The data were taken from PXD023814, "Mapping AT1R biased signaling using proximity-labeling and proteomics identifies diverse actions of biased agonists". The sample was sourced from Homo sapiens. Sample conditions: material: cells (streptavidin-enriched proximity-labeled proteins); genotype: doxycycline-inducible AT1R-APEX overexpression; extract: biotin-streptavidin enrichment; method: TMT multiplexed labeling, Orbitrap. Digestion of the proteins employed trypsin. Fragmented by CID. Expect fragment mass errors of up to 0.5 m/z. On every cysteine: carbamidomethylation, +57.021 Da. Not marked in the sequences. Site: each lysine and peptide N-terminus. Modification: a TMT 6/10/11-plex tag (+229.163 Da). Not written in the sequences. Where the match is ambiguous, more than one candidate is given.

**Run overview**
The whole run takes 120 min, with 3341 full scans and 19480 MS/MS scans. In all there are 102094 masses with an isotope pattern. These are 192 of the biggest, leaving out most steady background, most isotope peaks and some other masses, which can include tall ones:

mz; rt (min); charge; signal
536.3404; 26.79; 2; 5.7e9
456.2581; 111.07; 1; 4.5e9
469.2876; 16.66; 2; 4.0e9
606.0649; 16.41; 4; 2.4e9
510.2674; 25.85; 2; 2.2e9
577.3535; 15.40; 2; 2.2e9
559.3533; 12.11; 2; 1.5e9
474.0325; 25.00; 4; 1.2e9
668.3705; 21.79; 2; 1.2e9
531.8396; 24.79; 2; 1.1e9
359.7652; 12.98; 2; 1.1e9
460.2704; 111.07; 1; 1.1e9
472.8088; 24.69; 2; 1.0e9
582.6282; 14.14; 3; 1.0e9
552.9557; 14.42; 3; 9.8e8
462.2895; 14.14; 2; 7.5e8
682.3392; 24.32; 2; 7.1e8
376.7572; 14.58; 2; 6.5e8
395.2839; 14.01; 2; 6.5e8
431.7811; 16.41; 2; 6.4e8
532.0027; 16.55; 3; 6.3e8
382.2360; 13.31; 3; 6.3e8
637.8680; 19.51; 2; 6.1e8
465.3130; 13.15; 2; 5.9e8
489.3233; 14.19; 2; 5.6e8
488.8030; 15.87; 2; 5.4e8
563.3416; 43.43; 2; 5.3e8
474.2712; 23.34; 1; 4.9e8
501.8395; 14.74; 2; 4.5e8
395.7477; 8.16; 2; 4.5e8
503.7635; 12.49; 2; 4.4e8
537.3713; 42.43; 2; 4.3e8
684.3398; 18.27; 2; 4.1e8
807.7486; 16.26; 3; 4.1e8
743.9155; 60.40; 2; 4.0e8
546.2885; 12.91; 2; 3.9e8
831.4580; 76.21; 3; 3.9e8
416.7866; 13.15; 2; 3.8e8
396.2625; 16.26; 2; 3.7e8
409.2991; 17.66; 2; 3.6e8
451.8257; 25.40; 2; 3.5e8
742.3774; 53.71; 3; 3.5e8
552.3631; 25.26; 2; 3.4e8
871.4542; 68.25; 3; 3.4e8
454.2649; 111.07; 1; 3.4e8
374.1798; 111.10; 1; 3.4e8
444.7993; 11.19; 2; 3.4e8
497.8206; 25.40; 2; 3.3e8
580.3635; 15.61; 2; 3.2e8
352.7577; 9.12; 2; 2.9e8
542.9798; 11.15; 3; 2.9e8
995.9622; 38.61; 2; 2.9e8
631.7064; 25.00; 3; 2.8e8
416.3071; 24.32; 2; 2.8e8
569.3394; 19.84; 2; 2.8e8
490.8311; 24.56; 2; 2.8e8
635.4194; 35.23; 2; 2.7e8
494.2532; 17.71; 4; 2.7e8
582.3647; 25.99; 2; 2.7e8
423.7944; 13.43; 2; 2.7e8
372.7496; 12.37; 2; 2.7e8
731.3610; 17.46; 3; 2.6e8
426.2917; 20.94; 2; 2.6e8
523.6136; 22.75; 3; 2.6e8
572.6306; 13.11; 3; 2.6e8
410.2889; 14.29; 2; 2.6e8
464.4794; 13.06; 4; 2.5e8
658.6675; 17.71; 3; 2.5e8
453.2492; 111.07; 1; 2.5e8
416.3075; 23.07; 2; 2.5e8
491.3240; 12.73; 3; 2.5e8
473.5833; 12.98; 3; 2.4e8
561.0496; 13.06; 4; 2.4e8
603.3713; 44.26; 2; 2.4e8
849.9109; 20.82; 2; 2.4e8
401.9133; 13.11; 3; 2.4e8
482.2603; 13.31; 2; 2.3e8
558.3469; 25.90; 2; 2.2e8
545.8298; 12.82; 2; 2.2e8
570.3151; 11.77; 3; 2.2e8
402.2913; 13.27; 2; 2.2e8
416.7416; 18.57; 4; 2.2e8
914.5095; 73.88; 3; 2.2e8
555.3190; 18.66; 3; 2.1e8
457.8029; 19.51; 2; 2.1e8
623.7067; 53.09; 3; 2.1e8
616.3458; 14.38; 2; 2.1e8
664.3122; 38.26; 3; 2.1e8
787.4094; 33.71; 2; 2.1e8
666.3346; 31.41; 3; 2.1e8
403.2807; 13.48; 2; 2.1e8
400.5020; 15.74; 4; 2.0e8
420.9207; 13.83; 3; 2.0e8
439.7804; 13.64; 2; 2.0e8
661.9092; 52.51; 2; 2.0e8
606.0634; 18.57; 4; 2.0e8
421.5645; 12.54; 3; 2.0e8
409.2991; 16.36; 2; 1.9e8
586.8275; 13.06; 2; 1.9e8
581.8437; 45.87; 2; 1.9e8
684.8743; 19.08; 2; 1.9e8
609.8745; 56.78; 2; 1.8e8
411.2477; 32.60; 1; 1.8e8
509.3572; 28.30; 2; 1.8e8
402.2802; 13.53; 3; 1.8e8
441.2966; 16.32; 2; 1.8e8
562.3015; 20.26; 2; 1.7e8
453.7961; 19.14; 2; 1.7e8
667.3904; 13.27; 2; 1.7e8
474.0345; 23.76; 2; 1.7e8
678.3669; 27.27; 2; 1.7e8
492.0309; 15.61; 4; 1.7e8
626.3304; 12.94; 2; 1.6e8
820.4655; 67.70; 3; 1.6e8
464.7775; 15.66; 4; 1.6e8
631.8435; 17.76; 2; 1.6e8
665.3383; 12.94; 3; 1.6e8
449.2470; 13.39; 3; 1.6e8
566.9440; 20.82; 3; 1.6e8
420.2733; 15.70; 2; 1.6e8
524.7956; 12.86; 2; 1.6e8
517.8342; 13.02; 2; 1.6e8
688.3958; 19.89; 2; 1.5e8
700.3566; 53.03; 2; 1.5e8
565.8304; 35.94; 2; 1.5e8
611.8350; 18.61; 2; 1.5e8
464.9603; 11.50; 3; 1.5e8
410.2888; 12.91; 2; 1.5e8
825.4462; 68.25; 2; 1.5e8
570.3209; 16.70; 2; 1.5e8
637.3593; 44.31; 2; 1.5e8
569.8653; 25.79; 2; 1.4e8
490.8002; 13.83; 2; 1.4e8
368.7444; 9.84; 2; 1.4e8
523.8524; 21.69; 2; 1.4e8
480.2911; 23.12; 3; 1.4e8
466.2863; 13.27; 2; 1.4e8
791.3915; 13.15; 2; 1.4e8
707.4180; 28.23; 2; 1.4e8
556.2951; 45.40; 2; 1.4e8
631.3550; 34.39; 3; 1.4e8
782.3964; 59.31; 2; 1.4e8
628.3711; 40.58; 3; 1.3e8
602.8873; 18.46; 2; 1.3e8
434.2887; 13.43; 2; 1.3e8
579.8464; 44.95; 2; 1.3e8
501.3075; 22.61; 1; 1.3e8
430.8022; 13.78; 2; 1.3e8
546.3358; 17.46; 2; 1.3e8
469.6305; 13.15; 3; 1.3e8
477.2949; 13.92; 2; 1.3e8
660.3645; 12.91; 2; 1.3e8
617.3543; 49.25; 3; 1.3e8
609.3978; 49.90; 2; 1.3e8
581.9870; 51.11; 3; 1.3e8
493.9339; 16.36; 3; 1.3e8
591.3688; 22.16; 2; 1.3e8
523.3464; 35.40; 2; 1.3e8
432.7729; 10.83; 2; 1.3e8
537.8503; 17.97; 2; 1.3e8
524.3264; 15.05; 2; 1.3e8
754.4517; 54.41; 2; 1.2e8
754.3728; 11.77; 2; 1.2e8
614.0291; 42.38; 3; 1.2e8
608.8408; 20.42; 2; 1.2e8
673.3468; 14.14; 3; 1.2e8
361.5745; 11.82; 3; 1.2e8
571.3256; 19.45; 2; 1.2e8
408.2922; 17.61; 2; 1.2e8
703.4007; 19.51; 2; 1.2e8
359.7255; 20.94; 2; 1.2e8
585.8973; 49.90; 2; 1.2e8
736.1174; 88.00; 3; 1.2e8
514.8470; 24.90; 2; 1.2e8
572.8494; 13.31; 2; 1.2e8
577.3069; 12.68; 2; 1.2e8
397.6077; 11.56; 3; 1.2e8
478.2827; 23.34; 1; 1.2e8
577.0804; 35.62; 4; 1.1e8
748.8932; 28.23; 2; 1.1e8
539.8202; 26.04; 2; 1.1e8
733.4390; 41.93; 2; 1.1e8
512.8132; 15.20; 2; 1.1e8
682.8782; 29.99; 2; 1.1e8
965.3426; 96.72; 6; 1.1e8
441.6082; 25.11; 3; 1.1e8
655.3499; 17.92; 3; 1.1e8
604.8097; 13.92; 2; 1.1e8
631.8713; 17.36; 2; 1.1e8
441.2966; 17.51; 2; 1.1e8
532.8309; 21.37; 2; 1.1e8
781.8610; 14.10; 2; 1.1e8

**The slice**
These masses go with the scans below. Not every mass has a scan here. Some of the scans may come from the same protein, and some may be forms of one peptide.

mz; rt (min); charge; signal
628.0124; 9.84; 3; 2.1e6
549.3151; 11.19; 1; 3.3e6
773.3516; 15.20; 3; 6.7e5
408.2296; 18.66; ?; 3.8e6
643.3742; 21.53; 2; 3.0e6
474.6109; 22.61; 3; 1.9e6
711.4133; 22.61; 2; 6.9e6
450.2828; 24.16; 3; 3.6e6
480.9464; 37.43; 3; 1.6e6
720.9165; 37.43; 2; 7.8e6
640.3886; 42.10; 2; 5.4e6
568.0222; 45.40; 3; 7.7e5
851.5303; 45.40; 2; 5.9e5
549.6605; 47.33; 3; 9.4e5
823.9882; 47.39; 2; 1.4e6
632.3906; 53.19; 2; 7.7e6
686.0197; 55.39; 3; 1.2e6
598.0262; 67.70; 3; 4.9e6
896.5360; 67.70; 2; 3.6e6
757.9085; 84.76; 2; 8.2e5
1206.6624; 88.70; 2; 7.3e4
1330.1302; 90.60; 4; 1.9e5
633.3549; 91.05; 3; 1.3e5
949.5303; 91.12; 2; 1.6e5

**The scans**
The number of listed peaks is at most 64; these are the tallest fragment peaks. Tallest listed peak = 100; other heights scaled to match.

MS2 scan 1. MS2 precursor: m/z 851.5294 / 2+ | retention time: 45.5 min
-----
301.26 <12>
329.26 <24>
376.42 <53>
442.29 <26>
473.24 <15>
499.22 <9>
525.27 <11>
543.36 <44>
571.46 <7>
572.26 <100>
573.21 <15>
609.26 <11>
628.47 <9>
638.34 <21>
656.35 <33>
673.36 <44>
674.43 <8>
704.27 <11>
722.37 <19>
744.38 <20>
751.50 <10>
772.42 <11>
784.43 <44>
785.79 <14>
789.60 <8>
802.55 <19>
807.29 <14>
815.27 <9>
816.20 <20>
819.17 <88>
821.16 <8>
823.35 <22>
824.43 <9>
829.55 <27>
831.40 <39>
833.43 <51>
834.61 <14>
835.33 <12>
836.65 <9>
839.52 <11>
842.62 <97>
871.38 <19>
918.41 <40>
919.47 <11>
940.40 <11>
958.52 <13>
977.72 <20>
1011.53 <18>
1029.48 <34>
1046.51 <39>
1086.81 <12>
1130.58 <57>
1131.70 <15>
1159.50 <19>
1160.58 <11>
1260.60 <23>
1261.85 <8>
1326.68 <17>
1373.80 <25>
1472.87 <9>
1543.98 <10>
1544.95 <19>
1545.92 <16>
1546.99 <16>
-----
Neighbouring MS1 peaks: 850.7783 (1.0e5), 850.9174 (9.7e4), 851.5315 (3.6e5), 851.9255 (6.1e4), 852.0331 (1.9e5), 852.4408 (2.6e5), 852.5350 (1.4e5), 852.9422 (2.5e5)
Proposed peptide: VLTIQSSATPVK
Probability: 99%
From: BMP-2-inducible protein kinase (BMP2K, Q9NSY1)
Matched peaks: 572.26 -> y3, 842.62 -> parent-18^2, 1130.58 -> b9, 673.36 -> y4, 543.36 -> b3, 784.43 -> b5, 918.41 -> y7, 1046.51 -> y8, 831.40 -> y6, 1029.48 -> b8, 656.35 -> b4, 442.29 -> b2, 1373.80 -> y11, 329.26 -> b1, 1260.60 -> y10, 638.34 -> b4-18, 744.38 -> y5, 1159.50 -> y9, 871.38 -> b6, 1011.53 -> b8-18, 1326.68 -> b11, 573.21 -> y3 13C, 1131.70 -> b9 13C, 958.52 -> b7, 301.26 -> a1, 919.47 -> y7 13C, 525.27 -> b3-18, 940.40 -> b7-18, 1160.58 -> y9 13C, 674.43 -> y4 13C, 571.46 -> y9-18^2

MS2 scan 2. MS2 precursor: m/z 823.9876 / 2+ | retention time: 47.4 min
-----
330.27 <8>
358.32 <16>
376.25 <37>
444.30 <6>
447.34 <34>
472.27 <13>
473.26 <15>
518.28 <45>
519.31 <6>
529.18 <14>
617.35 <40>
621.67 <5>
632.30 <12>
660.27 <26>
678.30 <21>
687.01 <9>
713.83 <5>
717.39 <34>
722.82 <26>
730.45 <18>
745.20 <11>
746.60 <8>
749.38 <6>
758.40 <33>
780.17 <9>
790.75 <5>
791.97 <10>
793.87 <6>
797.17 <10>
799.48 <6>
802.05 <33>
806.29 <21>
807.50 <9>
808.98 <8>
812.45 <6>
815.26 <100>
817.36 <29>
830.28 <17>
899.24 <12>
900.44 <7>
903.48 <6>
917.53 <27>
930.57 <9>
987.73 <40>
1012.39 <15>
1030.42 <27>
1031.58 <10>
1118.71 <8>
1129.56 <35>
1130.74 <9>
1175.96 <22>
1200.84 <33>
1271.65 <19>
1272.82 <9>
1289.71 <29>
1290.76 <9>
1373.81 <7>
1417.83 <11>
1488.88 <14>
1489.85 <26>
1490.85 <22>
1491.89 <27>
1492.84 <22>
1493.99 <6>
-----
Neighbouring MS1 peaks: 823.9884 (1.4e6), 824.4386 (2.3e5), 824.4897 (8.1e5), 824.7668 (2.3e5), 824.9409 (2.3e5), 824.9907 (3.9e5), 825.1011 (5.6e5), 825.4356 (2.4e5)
Proposed peptide: QNGMGLSIVAAK
Probability: 99%
From: Afadin (AFDN, P55196)
Matched peaks: 815.26 -> parent-18^2, 518.28 -> y3, 617.35 -> y4, 987.73 -> y8, 376.25 -> y1, 1129.56 -> b9, 717.39 -> b5, 447.34 -> y2, 1200.84 -> b10, 1289.71 -> y11, 817.36 -> y6, 1030.42 -> b8, 917.53 -> b7, 660.27 -> b4, 1271.65 -> b11, 730.45 -> y5, 830.28 -> b6, 358.32 -> b1 or y1-18, 1012.39 -> b8-18, 529.18 -> b3, 472.27 -> b2, 632.30 -> a4, 1031.58 -> b8 13C, 930.57 -> y7, 1130.74 -> b9 13C, 1272.82 -> b11 13C, 1290.76 -> y11 13C, 1118.71 -> y9, 330.27 -> a1, 444.30 -> a2, 519.31 -> y3 13C, 812.45 -> b6-18, 799.48 -> y6-18

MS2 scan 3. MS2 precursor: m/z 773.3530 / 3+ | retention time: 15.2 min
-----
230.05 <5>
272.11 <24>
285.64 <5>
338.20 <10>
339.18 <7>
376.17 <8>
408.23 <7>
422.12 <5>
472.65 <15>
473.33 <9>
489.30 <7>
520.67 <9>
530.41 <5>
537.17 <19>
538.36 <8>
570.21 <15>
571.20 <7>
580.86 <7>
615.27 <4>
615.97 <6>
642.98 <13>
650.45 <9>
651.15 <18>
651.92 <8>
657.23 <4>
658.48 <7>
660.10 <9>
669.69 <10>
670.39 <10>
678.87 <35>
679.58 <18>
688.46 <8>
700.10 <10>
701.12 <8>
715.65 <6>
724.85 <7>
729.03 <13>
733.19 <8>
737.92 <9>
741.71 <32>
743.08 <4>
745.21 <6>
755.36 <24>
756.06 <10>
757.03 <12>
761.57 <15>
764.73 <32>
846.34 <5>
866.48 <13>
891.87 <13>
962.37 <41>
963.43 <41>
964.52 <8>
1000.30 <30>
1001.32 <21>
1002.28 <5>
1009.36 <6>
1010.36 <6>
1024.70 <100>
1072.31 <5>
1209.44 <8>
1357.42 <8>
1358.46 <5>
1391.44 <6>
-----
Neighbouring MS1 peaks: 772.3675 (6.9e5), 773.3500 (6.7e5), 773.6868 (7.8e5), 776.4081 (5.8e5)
Proposed peptide: SLSSQTEPTSAGDQYDCSR
Probability: 90%
From: Uncharacterized protein KIAA1671 (KIAA1671, Q9BY89)
Matched peaks: 962.37 -> b7, 678.87 -> y12^2, 1000.30 -> y8, 537.17 -> y4, 679.58 -> b12-18^2, 891.87 -> b15^2, 669.69 -> y12-18^2, 700.10 -> y5, 660.10 -> b11^2, 688.46 -> b12^2, 538.36 -> y4 13C, 489.30 -> a3, 580.86 -> b9^2, 422.12 -> y3, 1072.31 -> b18^2, 615.27 -> b10-18^2, 743.08 -> y13^2

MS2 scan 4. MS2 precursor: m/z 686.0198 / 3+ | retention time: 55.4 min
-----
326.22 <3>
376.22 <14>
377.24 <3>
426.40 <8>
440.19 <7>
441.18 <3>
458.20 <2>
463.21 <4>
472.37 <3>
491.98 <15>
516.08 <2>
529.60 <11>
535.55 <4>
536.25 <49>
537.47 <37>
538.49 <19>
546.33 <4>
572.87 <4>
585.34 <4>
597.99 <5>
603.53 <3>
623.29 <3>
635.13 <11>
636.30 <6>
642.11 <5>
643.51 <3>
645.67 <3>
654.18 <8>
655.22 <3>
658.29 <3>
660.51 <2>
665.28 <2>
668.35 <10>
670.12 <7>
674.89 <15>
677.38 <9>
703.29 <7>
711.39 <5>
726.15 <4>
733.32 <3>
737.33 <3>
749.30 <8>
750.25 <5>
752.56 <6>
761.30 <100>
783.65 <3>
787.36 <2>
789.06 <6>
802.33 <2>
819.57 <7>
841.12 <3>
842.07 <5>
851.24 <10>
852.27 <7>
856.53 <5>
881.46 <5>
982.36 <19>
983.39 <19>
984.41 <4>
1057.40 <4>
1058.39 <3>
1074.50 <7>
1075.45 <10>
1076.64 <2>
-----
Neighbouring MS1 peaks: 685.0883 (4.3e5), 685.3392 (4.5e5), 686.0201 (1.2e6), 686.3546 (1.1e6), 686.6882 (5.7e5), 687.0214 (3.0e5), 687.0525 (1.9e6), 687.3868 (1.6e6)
Proposed peptide: MYVNNMPDLNVCK
Probability: 99%
From: BMP-2-inducible protein kinase (BMP2K, Q9NSY1)
Matched peaks: 761.30 -> b11^2, 536.25 -> y2, 982.36 -> b6, 491.98 -> b6^2, 376.22 -> y1, 635.13 -> y3, 851.24 -> b5, 426.40 -> b5^2, 654.18 -> b9^2, 749.30 -> y4, 852.27 -> b5 13C, 1074.50 -> y7, 636.30 -> y3 13C, 750.25 -> y4 13C, 737.33 -> b4, 377.24 -> y1 13C, 623.29 -> b3

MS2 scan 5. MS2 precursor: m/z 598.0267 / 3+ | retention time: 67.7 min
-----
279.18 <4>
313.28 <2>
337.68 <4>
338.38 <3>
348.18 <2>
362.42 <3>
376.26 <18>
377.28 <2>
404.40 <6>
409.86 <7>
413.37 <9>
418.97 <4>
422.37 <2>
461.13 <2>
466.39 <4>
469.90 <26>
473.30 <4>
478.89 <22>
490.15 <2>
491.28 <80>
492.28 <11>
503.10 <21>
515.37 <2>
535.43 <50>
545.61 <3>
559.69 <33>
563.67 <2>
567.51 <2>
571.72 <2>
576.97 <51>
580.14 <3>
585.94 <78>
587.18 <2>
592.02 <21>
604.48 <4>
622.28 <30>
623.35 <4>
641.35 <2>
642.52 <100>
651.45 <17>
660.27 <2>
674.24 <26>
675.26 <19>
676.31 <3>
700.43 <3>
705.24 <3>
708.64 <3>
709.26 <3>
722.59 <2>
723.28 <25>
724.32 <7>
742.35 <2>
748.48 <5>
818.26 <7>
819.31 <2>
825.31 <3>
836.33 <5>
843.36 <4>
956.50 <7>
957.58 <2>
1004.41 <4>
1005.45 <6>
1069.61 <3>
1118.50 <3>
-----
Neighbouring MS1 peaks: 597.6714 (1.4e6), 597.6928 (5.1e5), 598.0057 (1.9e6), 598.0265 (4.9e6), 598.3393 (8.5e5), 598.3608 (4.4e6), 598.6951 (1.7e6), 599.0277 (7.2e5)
Proposed peptide: IVQATTLLTMDK
Probability: 99%
From: Afadin (AFDN, P55196)
Matched peaks: 642.52 -> b10-18^2, 491.28 -> y2, 585.94 -> b9^2, 535.43 -> b8^2, 622.28 -> y3, 469.90 -> b7-18^2, 723.28 -> y4, 478.89 -> b7^2, 592.02 -> parent-18^3, 376.26 -> y1, 651.45 -> b10^2, 492.28 -> y2 13C, 413.37 -> b6-18^2, 956.50 -> b7, 836.33 -> y5, 473.30 -> y2-18, 843.36 -> b6, 705.24 -> y4-18, 1069.61 -> b8, 377.28 -> y1 13C, 957.58 -> b7 13C, 641.35 -> b4

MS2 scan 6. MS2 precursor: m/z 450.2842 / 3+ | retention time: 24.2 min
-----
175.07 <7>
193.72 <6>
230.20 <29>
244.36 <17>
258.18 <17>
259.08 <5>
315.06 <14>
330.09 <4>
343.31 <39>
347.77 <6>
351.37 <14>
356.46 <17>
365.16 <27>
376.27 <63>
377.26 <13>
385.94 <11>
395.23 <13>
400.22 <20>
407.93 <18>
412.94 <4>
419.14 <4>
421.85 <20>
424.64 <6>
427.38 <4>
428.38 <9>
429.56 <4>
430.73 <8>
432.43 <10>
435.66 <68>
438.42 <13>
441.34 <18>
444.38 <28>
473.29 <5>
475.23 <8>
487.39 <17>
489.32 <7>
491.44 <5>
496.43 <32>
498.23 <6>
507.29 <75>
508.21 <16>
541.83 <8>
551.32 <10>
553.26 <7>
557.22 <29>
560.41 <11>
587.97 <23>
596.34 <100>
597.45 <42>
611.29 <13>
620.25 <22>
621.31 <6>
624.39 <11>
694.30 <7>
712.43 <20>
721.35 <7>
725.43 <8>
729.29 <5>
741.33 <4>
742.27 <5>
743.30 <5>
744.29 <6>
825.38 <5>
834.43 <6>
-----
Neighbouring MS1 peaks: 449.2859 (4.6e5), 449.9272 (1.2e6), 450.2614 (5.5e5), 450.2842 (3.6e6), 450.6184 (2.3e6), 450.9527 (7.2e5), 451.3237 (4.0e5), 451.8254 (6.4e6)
Proposed peptide: REITIMK
Probability: 99%
From: BMP-2-inducible protein kinase (BMP2K, Q9NSY1)
Matched peaks: 507.29 -> y2, 376.27 -> y1, 444.38 -> parent-18^3, 365.16 -> b4^2, 620.25 -> y3, 421.85 -> b5^2, 487.39 -> b6^2 or a2, 258.18 -> b2^2, 508.21 -> y2 13C, 611.29 -> b3-17, 377.26 -> y1 13C, 721.35 -> y4, 489.32 -> y2-18, 621.31 -> y3 13C, 193.72 -> b1^2, 834.43 -> y5, 498.23 -> b2-17, 729.29 -> b4

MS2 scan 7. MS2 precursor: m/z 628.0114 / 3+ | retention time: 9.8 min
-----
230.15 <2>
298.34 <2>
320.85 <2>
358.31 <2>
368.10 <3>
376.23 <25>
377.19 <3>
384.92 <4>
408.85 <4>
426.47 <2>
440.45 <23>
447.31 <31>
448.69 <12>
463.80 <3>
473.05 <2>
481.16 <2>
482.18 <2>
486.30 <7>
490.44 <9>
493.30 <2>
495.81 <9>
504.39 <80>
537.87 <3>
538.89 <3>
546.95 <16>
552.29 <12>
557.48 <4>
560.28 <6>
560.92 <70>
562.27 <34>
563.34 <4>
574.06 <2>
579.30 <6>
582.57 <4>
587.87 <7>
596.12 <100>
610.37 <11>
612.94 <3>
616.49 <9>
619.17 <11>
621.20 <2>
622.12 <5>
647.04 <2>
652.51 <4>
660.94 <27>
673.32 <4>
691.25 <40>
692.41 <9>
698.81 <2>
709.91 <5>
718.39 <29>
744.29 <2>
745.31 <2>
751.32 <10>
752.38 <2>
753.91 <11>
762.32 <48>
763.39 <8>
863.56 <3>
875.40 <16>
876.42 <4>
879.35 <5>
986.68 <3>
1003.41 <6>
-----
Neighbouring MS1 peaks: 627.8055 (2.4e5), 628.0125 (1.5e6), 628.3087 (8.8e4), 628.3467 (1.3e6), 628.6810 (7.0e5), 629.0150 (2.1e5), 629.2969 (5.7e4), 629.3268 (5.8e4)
Proposed peptide: QQHQQQLAEDAK
Probability: 99%
From: MICAL-like protein 1 (MICALL1, Q8N3F8)
Matched peaks: 596.12 -> b8^2, 504.39 -> b6^2, 560.92 -> b7^2, 762.32 -> y5, 691.25 -> y4, 562.27 -> y3, 447.31 -> y2, 718.39 -> b10^2, 660.94 -> b9^2, 376.23 -> y1, 440.45 -> b5^2, 875.40 -> y6, 552.29 -> b7-17^2 or b7-18^2, 753.91 -> b11^2 or y11-18^2, 751.32 -> b4, 692.41 -> y4 13C, 763.39 -> y5 13C, 486.30 -> b2, 1003.41 -> y7, 879.35 -> b5, 876.42 -> y6 13C, 673.32 -> y4-18, 563.34 -> y3 13C, 377.19 -> y1 13C, 752.38 -> b4 13C, 744.29 -> y5-18

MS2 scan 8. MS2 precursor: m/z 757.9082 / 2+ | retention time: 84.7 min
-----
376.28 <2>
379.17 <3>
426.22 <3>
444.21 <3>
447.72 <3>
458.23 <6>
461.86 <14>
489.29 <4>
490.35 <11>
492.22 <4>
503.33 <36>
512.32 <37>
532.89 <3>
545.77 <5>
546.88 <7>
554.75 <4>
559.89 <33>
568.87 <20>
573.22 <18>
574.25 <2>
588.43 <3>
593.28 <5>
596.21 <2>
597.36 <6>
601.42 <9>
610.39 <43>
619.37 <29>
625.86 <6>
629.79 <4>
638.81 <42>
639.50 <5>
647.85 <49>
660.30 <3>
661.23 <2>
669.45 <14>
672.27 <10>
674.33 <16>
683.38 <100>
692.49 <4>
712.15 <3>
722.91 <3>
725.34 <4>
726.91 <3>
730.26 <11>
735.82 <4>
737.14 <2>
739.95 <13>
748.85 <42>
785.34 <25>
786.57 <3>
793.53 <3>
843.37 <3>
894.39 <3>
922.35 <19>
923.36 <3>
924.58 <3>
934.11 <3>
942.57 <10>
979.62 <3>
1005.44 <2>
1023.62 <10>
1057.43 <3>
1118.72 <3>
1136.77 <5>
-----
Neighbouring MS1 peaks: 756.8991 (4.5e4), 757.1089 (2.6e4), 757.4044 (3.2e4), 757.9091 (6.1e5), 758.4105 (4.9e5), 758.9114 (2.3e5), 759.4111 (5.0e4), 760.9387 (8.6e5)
Proposed peptide: IDDVLHTLTGAM
Probability: 99%
From: Afadin (AFDN, P55196)
Matched peaks: 683.38 -> b11^2, 647.85 -> b10^2, 748.85 -> parent-18^2, 512.32 -> b7^2, 619.37 -> b9^2, 785.34 -> b5, 568.87 -> b8^2, 922.35 -> b6, 573.22 -> b3, 461.86 -> b6^2, 730.26 -> y7, 672.27 -> b4, 1023.62 -> b7, 942.57 -> y9, 458.23 -> b2, 593.28 -> y6, 492.22 -> y5, 923.36 -> b6 13C, 379.17 -> y4, 843.37 -> y8, 1057.43 -> y10, 894.39 -> a6, 574.25 -> b3 13C, 1005.44 -> b7-18

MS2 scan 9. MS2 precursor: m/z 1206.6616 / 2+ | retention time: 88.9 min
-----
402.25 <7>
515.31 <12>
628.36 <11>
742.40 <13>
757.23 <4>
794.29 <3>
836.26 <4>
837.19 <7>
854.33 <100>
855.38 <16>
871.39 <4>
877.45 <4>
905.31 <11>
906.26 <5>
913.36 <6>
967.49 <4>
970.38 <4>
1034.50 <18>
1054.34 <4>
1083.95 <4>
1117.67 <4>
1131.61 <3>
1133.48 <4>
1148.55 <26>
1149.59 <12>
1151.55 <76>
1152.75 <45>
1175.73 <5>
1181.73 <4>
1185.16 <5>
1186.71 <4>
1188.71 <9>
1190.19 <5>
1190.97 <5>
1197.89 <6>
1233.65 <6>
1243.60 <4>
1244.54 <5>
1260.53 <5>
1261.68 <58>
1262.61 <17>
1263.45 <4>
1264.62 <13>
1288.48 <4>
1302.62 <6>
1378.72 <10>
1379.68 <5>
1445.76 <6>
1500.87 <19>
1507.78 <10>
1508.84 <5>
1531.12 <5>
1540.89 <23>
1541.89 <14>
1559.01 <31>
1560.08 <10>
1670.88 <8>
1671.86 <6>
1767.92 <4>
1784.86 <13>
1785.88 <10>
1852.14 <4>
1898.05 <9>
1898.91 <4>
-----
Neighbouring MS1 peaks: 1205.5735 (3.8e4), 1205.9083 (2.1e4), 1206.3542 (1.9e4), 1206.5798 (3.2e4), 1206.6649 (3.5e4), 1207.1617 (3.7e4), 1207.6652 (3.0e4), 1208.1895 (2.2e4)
Proposed peptide: TALLNYENLPSLPPVWEAR
Probability: 99%
From: Fibroblast growth factor receptor substrate 2 (FRS2, Q8WU20)
Matched peaks: 854.33 -> y7, 1151.55 -> y10, 1261.68 -> b9, 1152.75 -> y10 13C, 1148.55 -> b8, 1540.89 -> b12-18, 1034.50 -> b7, 1262.61 -> b9 13C, 855.38 -> y7 13C, 1541.89 -> b12-18 13C, 1784.86 -> y15, 1264.62 -> y11, 742.40 -> b5, 515.31 -> b3, 1149.59 -> b8 13C, 628.36 -> b4, 905.31 -> b6, 1507.78 -> y13, 1785.88 -> y15 13C, 1378.72 -> y12, 1898.05 -> y16, 1670.88 -> y14, 402.25 -> b2, 1445.76 -> b11, 1671.86 -> y14 13C, 1233.65 -> a9, 906.26 -> b6 13C, 1508.84 -> y13 13C, 1244.54 -> b9-17, 1379.68 -> y12 13C, 967.49 -> y8, 757.23 -> y6, 1898.91 -> y16 13C, 877.45 -> a6, 1133.48 -> y10-18, 1243.60 -> b9-18, 1852.14 -> b15, 1767.92 -> y15-17, 1131.61 -> b8-17

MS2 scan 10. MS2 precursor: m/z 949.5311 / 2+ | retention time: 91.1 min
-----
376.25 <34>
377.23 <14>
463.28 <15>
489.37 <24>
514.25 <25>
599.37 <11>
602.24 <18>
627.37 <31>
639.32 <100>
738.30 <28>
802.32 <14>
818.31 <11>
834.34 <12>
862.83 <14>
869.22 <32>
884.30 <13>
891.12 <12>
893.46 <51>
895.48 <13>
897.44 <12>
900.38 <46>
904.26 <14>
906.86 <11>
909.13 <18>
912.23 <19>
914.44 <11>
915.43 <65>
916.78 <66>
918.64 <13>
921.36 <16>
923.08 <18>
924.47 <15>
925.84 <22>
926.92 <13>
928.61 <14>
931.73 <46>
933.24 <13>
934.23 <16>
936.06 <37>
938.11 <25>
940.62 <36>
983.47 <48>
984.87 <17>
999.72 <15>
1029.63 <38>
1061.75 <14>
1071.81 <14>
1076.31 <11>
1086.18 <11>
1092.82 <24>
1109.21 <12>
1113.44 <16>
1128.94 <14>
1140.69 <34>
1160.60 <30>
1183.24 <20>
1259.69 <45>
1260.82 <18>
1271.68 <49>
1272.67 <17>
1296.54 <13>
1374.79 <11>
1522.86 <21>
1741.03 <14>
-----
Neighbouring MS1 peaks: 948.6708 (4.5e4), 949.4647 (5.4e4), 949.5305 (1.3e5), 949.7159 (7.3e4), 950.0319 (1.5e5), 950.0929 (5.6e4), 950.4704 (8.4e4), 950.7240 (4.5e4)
Proposed peptide: FFDVMNPSEILK
Probability: 99%
From: Scavenger receptor class B member 1 (SCARB1, Q8WTV0)
Matched peaks: 639.32 -> b3, 915.43 -> y6, 983.47 -> b6, 1259.69 -> y9, 1029.63 -> y7, 940.62 -> parent-18^2, 376.25 -> y1, 869.22 -> b5, 1160.60 -> y8, 738.30 -> b4, 489.37 -> y2, 1522.86 -> b11, 1260.82 -> y9 13C, 377.23 -> b1, 1296.54 -> b9, 1374.79 -> y10

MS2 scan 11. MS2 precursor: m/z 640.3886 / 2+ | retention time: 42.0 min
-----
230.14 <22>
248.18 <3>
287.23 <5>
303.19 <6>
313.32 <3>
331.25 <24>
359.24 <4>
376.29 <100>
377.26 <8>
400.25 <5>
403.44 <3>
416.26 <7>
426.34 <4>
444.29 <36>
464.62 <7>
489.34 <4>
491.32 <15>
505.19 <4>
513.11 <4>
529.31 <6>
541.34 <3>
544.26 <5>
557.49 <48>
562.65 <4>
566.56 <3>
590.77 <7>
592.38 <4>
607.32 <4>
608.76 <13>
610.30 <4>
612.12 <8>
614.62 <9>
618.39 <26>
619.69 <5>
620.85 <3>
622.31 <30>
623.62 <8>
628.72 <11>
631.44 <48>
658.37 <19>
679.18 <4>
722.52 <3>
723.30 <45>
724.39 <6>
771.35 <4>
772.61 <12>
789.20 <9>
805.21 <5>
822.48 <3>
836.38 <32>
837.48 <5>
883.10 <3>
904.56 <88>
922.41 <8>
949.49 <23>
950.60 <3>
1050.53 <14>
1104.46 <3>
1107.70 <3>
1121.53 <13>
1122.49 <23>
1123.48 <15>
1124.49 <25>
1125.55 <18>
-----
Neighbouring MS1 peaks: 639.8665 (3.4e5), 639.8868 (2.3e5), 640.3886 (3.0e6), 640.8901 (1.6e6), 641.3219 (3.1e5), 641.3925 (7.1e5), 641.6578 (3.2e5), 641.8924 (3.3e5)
Against scan 5, this peptide measures about 512.30 Da lighter. Shared peaks include scan 5's y1, y2, y3, y4 and y5. Moved by the same mass: that scan's b6 to 331.25 (b1 here), b7 to 444.29 (b2 here), b8 to 557.49 (b3 here).
Proposed peptide: TLLTMDK
Probability: 99%
From: Afadin (AFDN, P55196)
Matched peaks: 376.29 -> y1, 904.56 -> b6, 557.49 -> b3, 631.44 -> parent-18^2, 723.30 -> y4, 444.29 -> b2, 836.38 -> y5, 622.31 -> y3, 331.25 -> b1, 949.49 -> y6, 658.37 -> b4, 491.32 -> y2, 377.26 -> y1 13C, 416.26 -> a2, 724.39 -> y4 13C, 529.31 -> a3, 303.19 -> a1, 837.48 -> y5 13C, 426.34 -> b2-18, 771.35 -> b5-18, 359.24 -> y1-17, 950.60 -> y6 13C

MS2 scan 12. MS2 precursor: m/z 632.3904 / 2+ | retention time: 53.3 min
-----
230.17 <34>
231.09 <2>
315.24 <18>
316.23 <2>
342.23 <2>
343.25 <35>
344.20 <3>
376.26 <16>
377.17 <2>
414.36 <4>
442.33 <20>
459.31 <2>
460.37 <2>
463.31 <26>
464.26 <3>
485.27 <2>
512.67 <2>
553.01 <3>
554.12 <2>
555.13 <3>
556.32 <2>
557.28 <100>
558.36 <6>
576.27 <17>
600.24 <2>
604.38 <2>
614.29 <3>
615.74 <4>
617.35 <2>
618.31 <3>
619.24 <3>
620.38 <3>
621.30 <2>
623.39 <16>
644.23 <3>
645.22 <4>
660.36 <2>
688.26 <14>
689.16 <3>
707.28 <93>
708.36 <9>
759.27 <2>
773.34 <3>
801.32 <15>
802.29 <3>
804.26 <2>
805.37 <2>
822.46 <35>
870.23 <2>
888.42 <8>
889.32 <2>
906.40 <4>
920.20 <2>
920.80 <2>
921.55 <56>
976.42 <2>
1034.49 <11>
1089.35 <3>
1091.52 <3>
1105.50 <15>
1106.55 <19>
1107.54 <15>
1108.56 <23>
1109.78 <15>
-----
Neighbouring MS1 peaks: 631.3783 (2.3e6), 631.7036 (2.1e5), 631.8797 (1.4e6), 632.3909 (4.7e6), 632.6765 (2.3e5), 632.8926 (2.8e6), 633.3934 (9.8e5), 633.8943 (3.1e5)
Proposed peptide: IVDMLSK
Probability: 99%
From: Afadin (AFDN, P55196)
Matched peaks: 557.28 -> b3, 707.28 -> y4, 921.55 -> y6, 343.25 -> b1, 822.46 -> y5, 463.31 -> y2, 442.33 -> b2, 315.24 -> a1, 576.27 -> y3, 623.39 -> parent-18^2, 376.26 -> y1, 801.32 -> b5, 688.26 -> b4, 708.36 -> y4 13C, 888.42 -> b6, 414.36 -> a2, 689.16 -> b4 13C, 773.34 -> a5, 802.29 -> b5 13C, 464.26 -> y2 13C, 377.17 -> y1 13C, 660.36 -> a4, 889.32 -> b6 13C

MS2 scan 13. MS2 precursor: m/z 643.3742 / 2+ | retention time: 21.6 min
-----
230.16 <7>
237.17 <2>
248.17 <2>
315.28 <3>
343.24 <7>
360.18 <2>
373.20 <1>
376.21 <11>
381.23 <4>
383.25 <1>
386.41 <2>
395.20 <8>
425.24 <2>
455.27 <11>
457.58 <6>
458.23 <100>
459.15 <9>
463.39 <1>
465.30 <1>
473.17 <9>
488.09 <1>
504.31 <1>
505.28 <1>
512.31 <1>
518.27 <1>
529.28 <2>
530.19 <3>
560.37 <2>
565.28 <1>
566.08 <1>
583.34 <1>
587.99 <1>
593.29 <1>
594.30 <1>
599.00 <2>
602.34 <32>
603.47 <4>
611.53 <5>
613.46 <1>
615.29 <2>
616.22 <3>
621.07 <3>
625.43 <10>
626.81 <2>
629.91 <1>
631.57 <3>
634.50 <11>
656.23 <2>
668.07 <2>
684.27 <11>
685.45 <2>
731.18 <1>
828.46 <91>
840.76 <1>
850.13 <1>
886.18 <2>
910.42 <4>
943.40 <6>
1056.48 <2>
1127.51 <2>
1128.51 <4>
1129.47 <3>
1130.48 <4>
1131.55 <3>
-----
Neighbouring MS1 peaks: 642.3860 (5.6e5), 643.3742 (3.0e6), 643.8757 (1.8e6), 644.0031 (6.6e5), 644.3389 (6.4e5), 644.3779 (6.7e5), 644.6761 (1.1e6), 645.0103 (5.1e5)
Proposed peptide: LDPEPEK
Probability: 99%
From: Uncharacterized protein KIAA1671 (KIAA1671, Q9BY89)
Matched peaks: 458.23 -> b2, 828.46 -> y5, 602.34 -> y3, 376.21 -> y1, 684.27 -> b4, 634.50 -> parent-18^2, 459.15 -> b2 13C, 343.24 -> b1, 943.40 -> y6, 910.42 -> b6, 603.47 -> y3 13C, 315.28 -> a1, 685.45 -> b4 13C

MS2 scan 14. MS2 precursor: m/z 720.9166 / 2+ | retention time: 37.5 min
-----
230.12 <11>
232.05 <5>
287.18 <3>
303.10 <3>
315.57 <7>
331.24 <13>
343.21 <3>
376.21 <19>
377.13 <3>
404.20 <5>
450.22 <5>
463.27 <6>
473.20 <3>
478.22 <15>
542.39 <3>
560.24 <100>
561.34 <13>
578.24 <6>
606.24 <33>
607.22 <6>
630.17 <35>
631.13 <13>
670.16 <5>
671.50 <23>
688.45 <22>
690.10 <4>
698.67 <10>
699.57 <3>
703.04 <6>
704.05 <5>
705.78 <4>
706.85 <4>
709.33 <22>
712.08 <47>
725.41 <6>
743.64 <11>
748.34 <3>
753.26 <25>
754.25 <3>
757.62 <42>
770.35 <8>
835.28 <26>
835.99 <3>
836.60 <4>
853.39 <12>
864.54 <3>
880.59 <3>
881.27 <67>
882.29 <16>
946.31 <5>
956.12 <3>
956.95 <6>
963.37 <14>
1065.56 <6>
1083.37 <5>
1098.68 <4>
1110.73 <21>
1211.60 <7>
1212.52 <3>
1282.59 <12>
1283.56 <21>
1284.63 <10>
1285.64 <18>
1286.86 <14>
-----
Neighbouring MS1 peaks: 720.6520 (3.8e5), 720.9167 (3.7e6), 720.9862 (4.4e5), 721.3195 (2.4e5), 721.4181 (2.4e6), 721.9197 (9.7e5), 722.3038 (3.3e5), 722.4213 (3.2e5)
Proposed peptide: TFQFQPSK
Probability: 99%
From: Scavenger receptor class B member 1 (SCARB1, Q8WTV0)
Matched peaks: 560.24 -> y3, 881.27 -> b5, 712.08 -> parent-18^2, 606.24 -> b3, 835.28 -> y5, 753.26 -> b4, 688.45 -> y4, 1110.73 -> y7, 376.21 -> y1, 882.29 -> b5 13C, 478.22 -> b2, 963.37 -> y6, 331.24 -> b1, 561.34 -> y3 13C, 853.39 -> a5, 463.27 -> y2, 607.22 -> b3 13C, 1065.56 -> b7, 725.41 -> a4, 578.24 -> a3, 670.16 -> y4-18, 450.22 -> a2, 754.25 -> b4 13C, 303.10 -> a1, 542.39 -> y3-18, 377.13 -> y1 13C

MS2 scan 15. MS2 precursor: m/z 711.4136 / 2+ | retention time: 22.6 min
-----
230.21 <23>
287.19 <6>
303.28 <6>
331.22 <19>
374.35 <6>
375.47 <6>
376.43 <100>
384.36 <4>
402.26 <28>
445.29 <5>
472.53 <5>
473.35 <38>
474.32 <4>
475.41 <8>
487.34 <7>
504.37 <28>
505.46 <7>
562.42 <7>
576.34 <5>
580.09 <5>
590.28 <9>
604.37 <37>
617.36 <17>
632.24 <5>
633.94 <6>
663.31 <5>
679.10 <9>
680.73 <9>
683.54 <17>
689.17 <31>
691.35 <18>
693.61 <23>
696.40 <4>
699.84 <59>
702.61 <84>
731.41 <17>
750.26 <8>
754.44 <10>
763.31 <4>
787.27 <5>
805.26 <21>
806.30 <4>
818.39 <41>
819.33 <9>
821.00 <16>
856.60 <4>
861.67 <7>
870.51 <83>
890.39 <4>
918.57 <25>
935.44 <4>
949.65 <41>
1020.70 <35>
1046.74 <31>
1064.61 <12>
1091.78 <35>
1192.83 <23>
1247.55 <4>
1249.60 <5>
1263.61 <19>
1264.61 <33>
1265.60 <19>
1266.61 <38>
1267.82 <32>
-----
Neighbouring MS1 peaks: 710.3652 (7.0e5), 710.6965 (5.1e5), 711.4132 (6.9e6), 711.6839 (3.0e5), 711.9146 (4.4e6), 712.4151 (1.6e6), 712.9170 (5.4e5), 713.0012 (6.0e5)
Proposed peptide: TAAMSNLQK
Probability: 99%
From: Fibroblast growth factor receptor substrate 2 (FRS2, Q8WU20)
Matched peaks: 376.43 -> y1, 702.61 -> parent-18^2, 949.65 -> y6, 818.39 -> y5, 473.35 -> b3, 604.37 -> b4, 1091.78 -> y8, 1020.70 -> y7, 1046.74 -> b8, 504.37 -> y2, 402.26 -> b2, 918.57 -> b7, 805.26 -> b6, 331.22 -> b1, 691.35 -> b5, 617.36 -> y3, 731.41 -> y4, 819.33 -> y5 13C, 475.41 -> y6^2, 487.34 -> y2-17, 505.46 -> y2 13C, 303.28 -> a1, 374.35 -> a2, 445.29 -> a3, 576.34 -> a4, 384.36 -> b2-18, 806.30 -> b6 13C, 474.32 -> b3 13C

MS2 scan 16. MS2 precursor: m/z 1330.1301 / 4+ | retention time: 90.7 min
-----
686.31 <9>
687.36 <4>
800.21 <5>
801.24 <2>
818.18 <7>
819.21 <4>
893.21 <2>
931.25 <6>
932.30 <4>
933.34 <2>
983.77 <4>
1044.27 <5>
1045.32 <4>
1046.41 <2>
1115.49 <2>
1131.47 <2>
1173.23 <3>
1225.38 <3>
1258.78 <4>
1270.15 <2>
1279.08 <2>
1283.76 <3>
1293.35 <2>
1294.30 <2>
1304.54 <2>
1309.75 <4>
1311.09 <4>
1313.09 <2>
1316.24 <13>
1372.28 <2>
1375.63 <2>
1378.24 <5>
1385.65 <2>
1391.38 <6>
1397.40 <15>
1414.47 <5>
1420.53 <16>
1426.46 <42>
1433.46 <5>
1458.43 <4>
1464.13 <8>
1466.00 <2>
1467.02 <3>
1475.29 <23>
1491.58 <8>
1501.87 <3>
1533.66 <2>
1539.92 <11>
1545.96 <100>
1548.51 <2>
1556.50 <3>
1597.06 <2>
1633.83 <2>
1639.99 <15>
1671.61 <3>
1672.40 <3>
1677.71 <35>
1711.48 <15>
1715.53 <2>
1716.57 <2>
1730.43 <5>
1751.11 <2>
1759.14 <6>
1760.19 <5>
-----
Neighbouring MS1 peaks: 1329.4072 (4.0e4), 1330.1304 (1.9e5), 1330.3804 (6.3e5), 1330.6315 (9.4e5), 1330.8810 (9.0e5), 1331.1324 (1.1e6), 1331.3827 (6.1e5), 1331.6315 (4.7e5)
Proposed peptide: unassigned

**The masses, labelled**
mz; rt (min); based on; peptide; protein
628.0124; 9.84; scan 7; QQHQQQLAEDAK; MICALL1
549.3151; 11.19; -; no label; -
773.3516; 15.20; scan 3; SLSSQTEPTSAGDQYDCSR; KIAA1671
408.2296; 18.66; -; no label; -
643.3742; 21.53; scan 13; LDPEPEK; KIAA1671
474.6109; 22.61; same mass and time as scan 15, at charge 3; TAAMSNLQK; FRS2
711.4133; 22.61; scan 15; TAAMSNLQK; FRS2
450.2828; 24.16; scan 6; REITIMK; BMP2K
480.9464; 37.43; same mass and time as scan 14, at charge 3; TFQFQPSK; SCARB1
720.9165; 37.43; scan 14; TFQFQPSK; SCARB1
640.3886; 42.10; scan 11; TLLTMDK; AFDN
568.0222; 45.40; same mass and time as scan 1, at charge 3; VLTIQSSATPVK; BMP2K
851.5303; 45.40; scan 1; VLTIQSSATPVK; BMP2K
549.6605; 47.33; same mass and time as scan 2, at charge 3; QNGMGLSIVAAK; AFDN
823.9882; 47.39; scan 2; QNGMGLSIVAAK; AFDN
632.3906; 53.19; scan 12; IVDMLSK; AFDN
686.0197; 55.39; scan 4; MYVNNMPDLNVCK; BMP2K
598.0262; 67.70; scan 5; IVQATTLLTMDK; AFDN
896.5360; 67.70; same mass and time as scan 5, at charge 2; IVQATTLLTMDK; AFDN
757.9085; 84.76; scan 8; IDDVLHTLTGAM; AFDN
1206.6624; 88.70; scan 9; TALLNYENLPSLPPVWEAR; FRS2
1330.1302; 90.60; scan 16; no label; -
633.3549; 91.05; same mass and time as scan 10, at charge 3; FFDVMNPSEILK; SCARB1
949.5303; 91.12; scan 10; FFDVMNPSEILK; SCARB1

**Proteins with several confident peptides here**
- Scans 1, 4 and 6: 3 peptides of BMP-2-inducible protein kinase (BMP2K, Q9NSY1). These scans cover residues 81-100 and 386-397 of its 1161 residues.
- Scans 2, 5, 8, 11 and 12: 5 peptides of Afadin (AFDN, P55196). These scans cover residues 759-770, 846-857, 1015-1026 and 1532-1538 of its 1824 residues.
- Scans 3 and 13: 2 peptides of Uncharacterized protein KIAA1671 (KIAA1671, Q9BY89). These scans cover residues 392-398 and 1574-1592 of its 1806 residues.
- Scans 9 and 15: 2 peptides of Fibroblast growth factor receptor substrate 2 (FRS2, Q8WU20). These scans cover residues 344-362 and 479-487 of its 508 residues.
- Scans 10 and 14: 2 peptides of Scavenger receptor class B member 1 (SCARB1, Q8WTV0). These scans cover residues 69-80 and 118-125 of its 552 residues.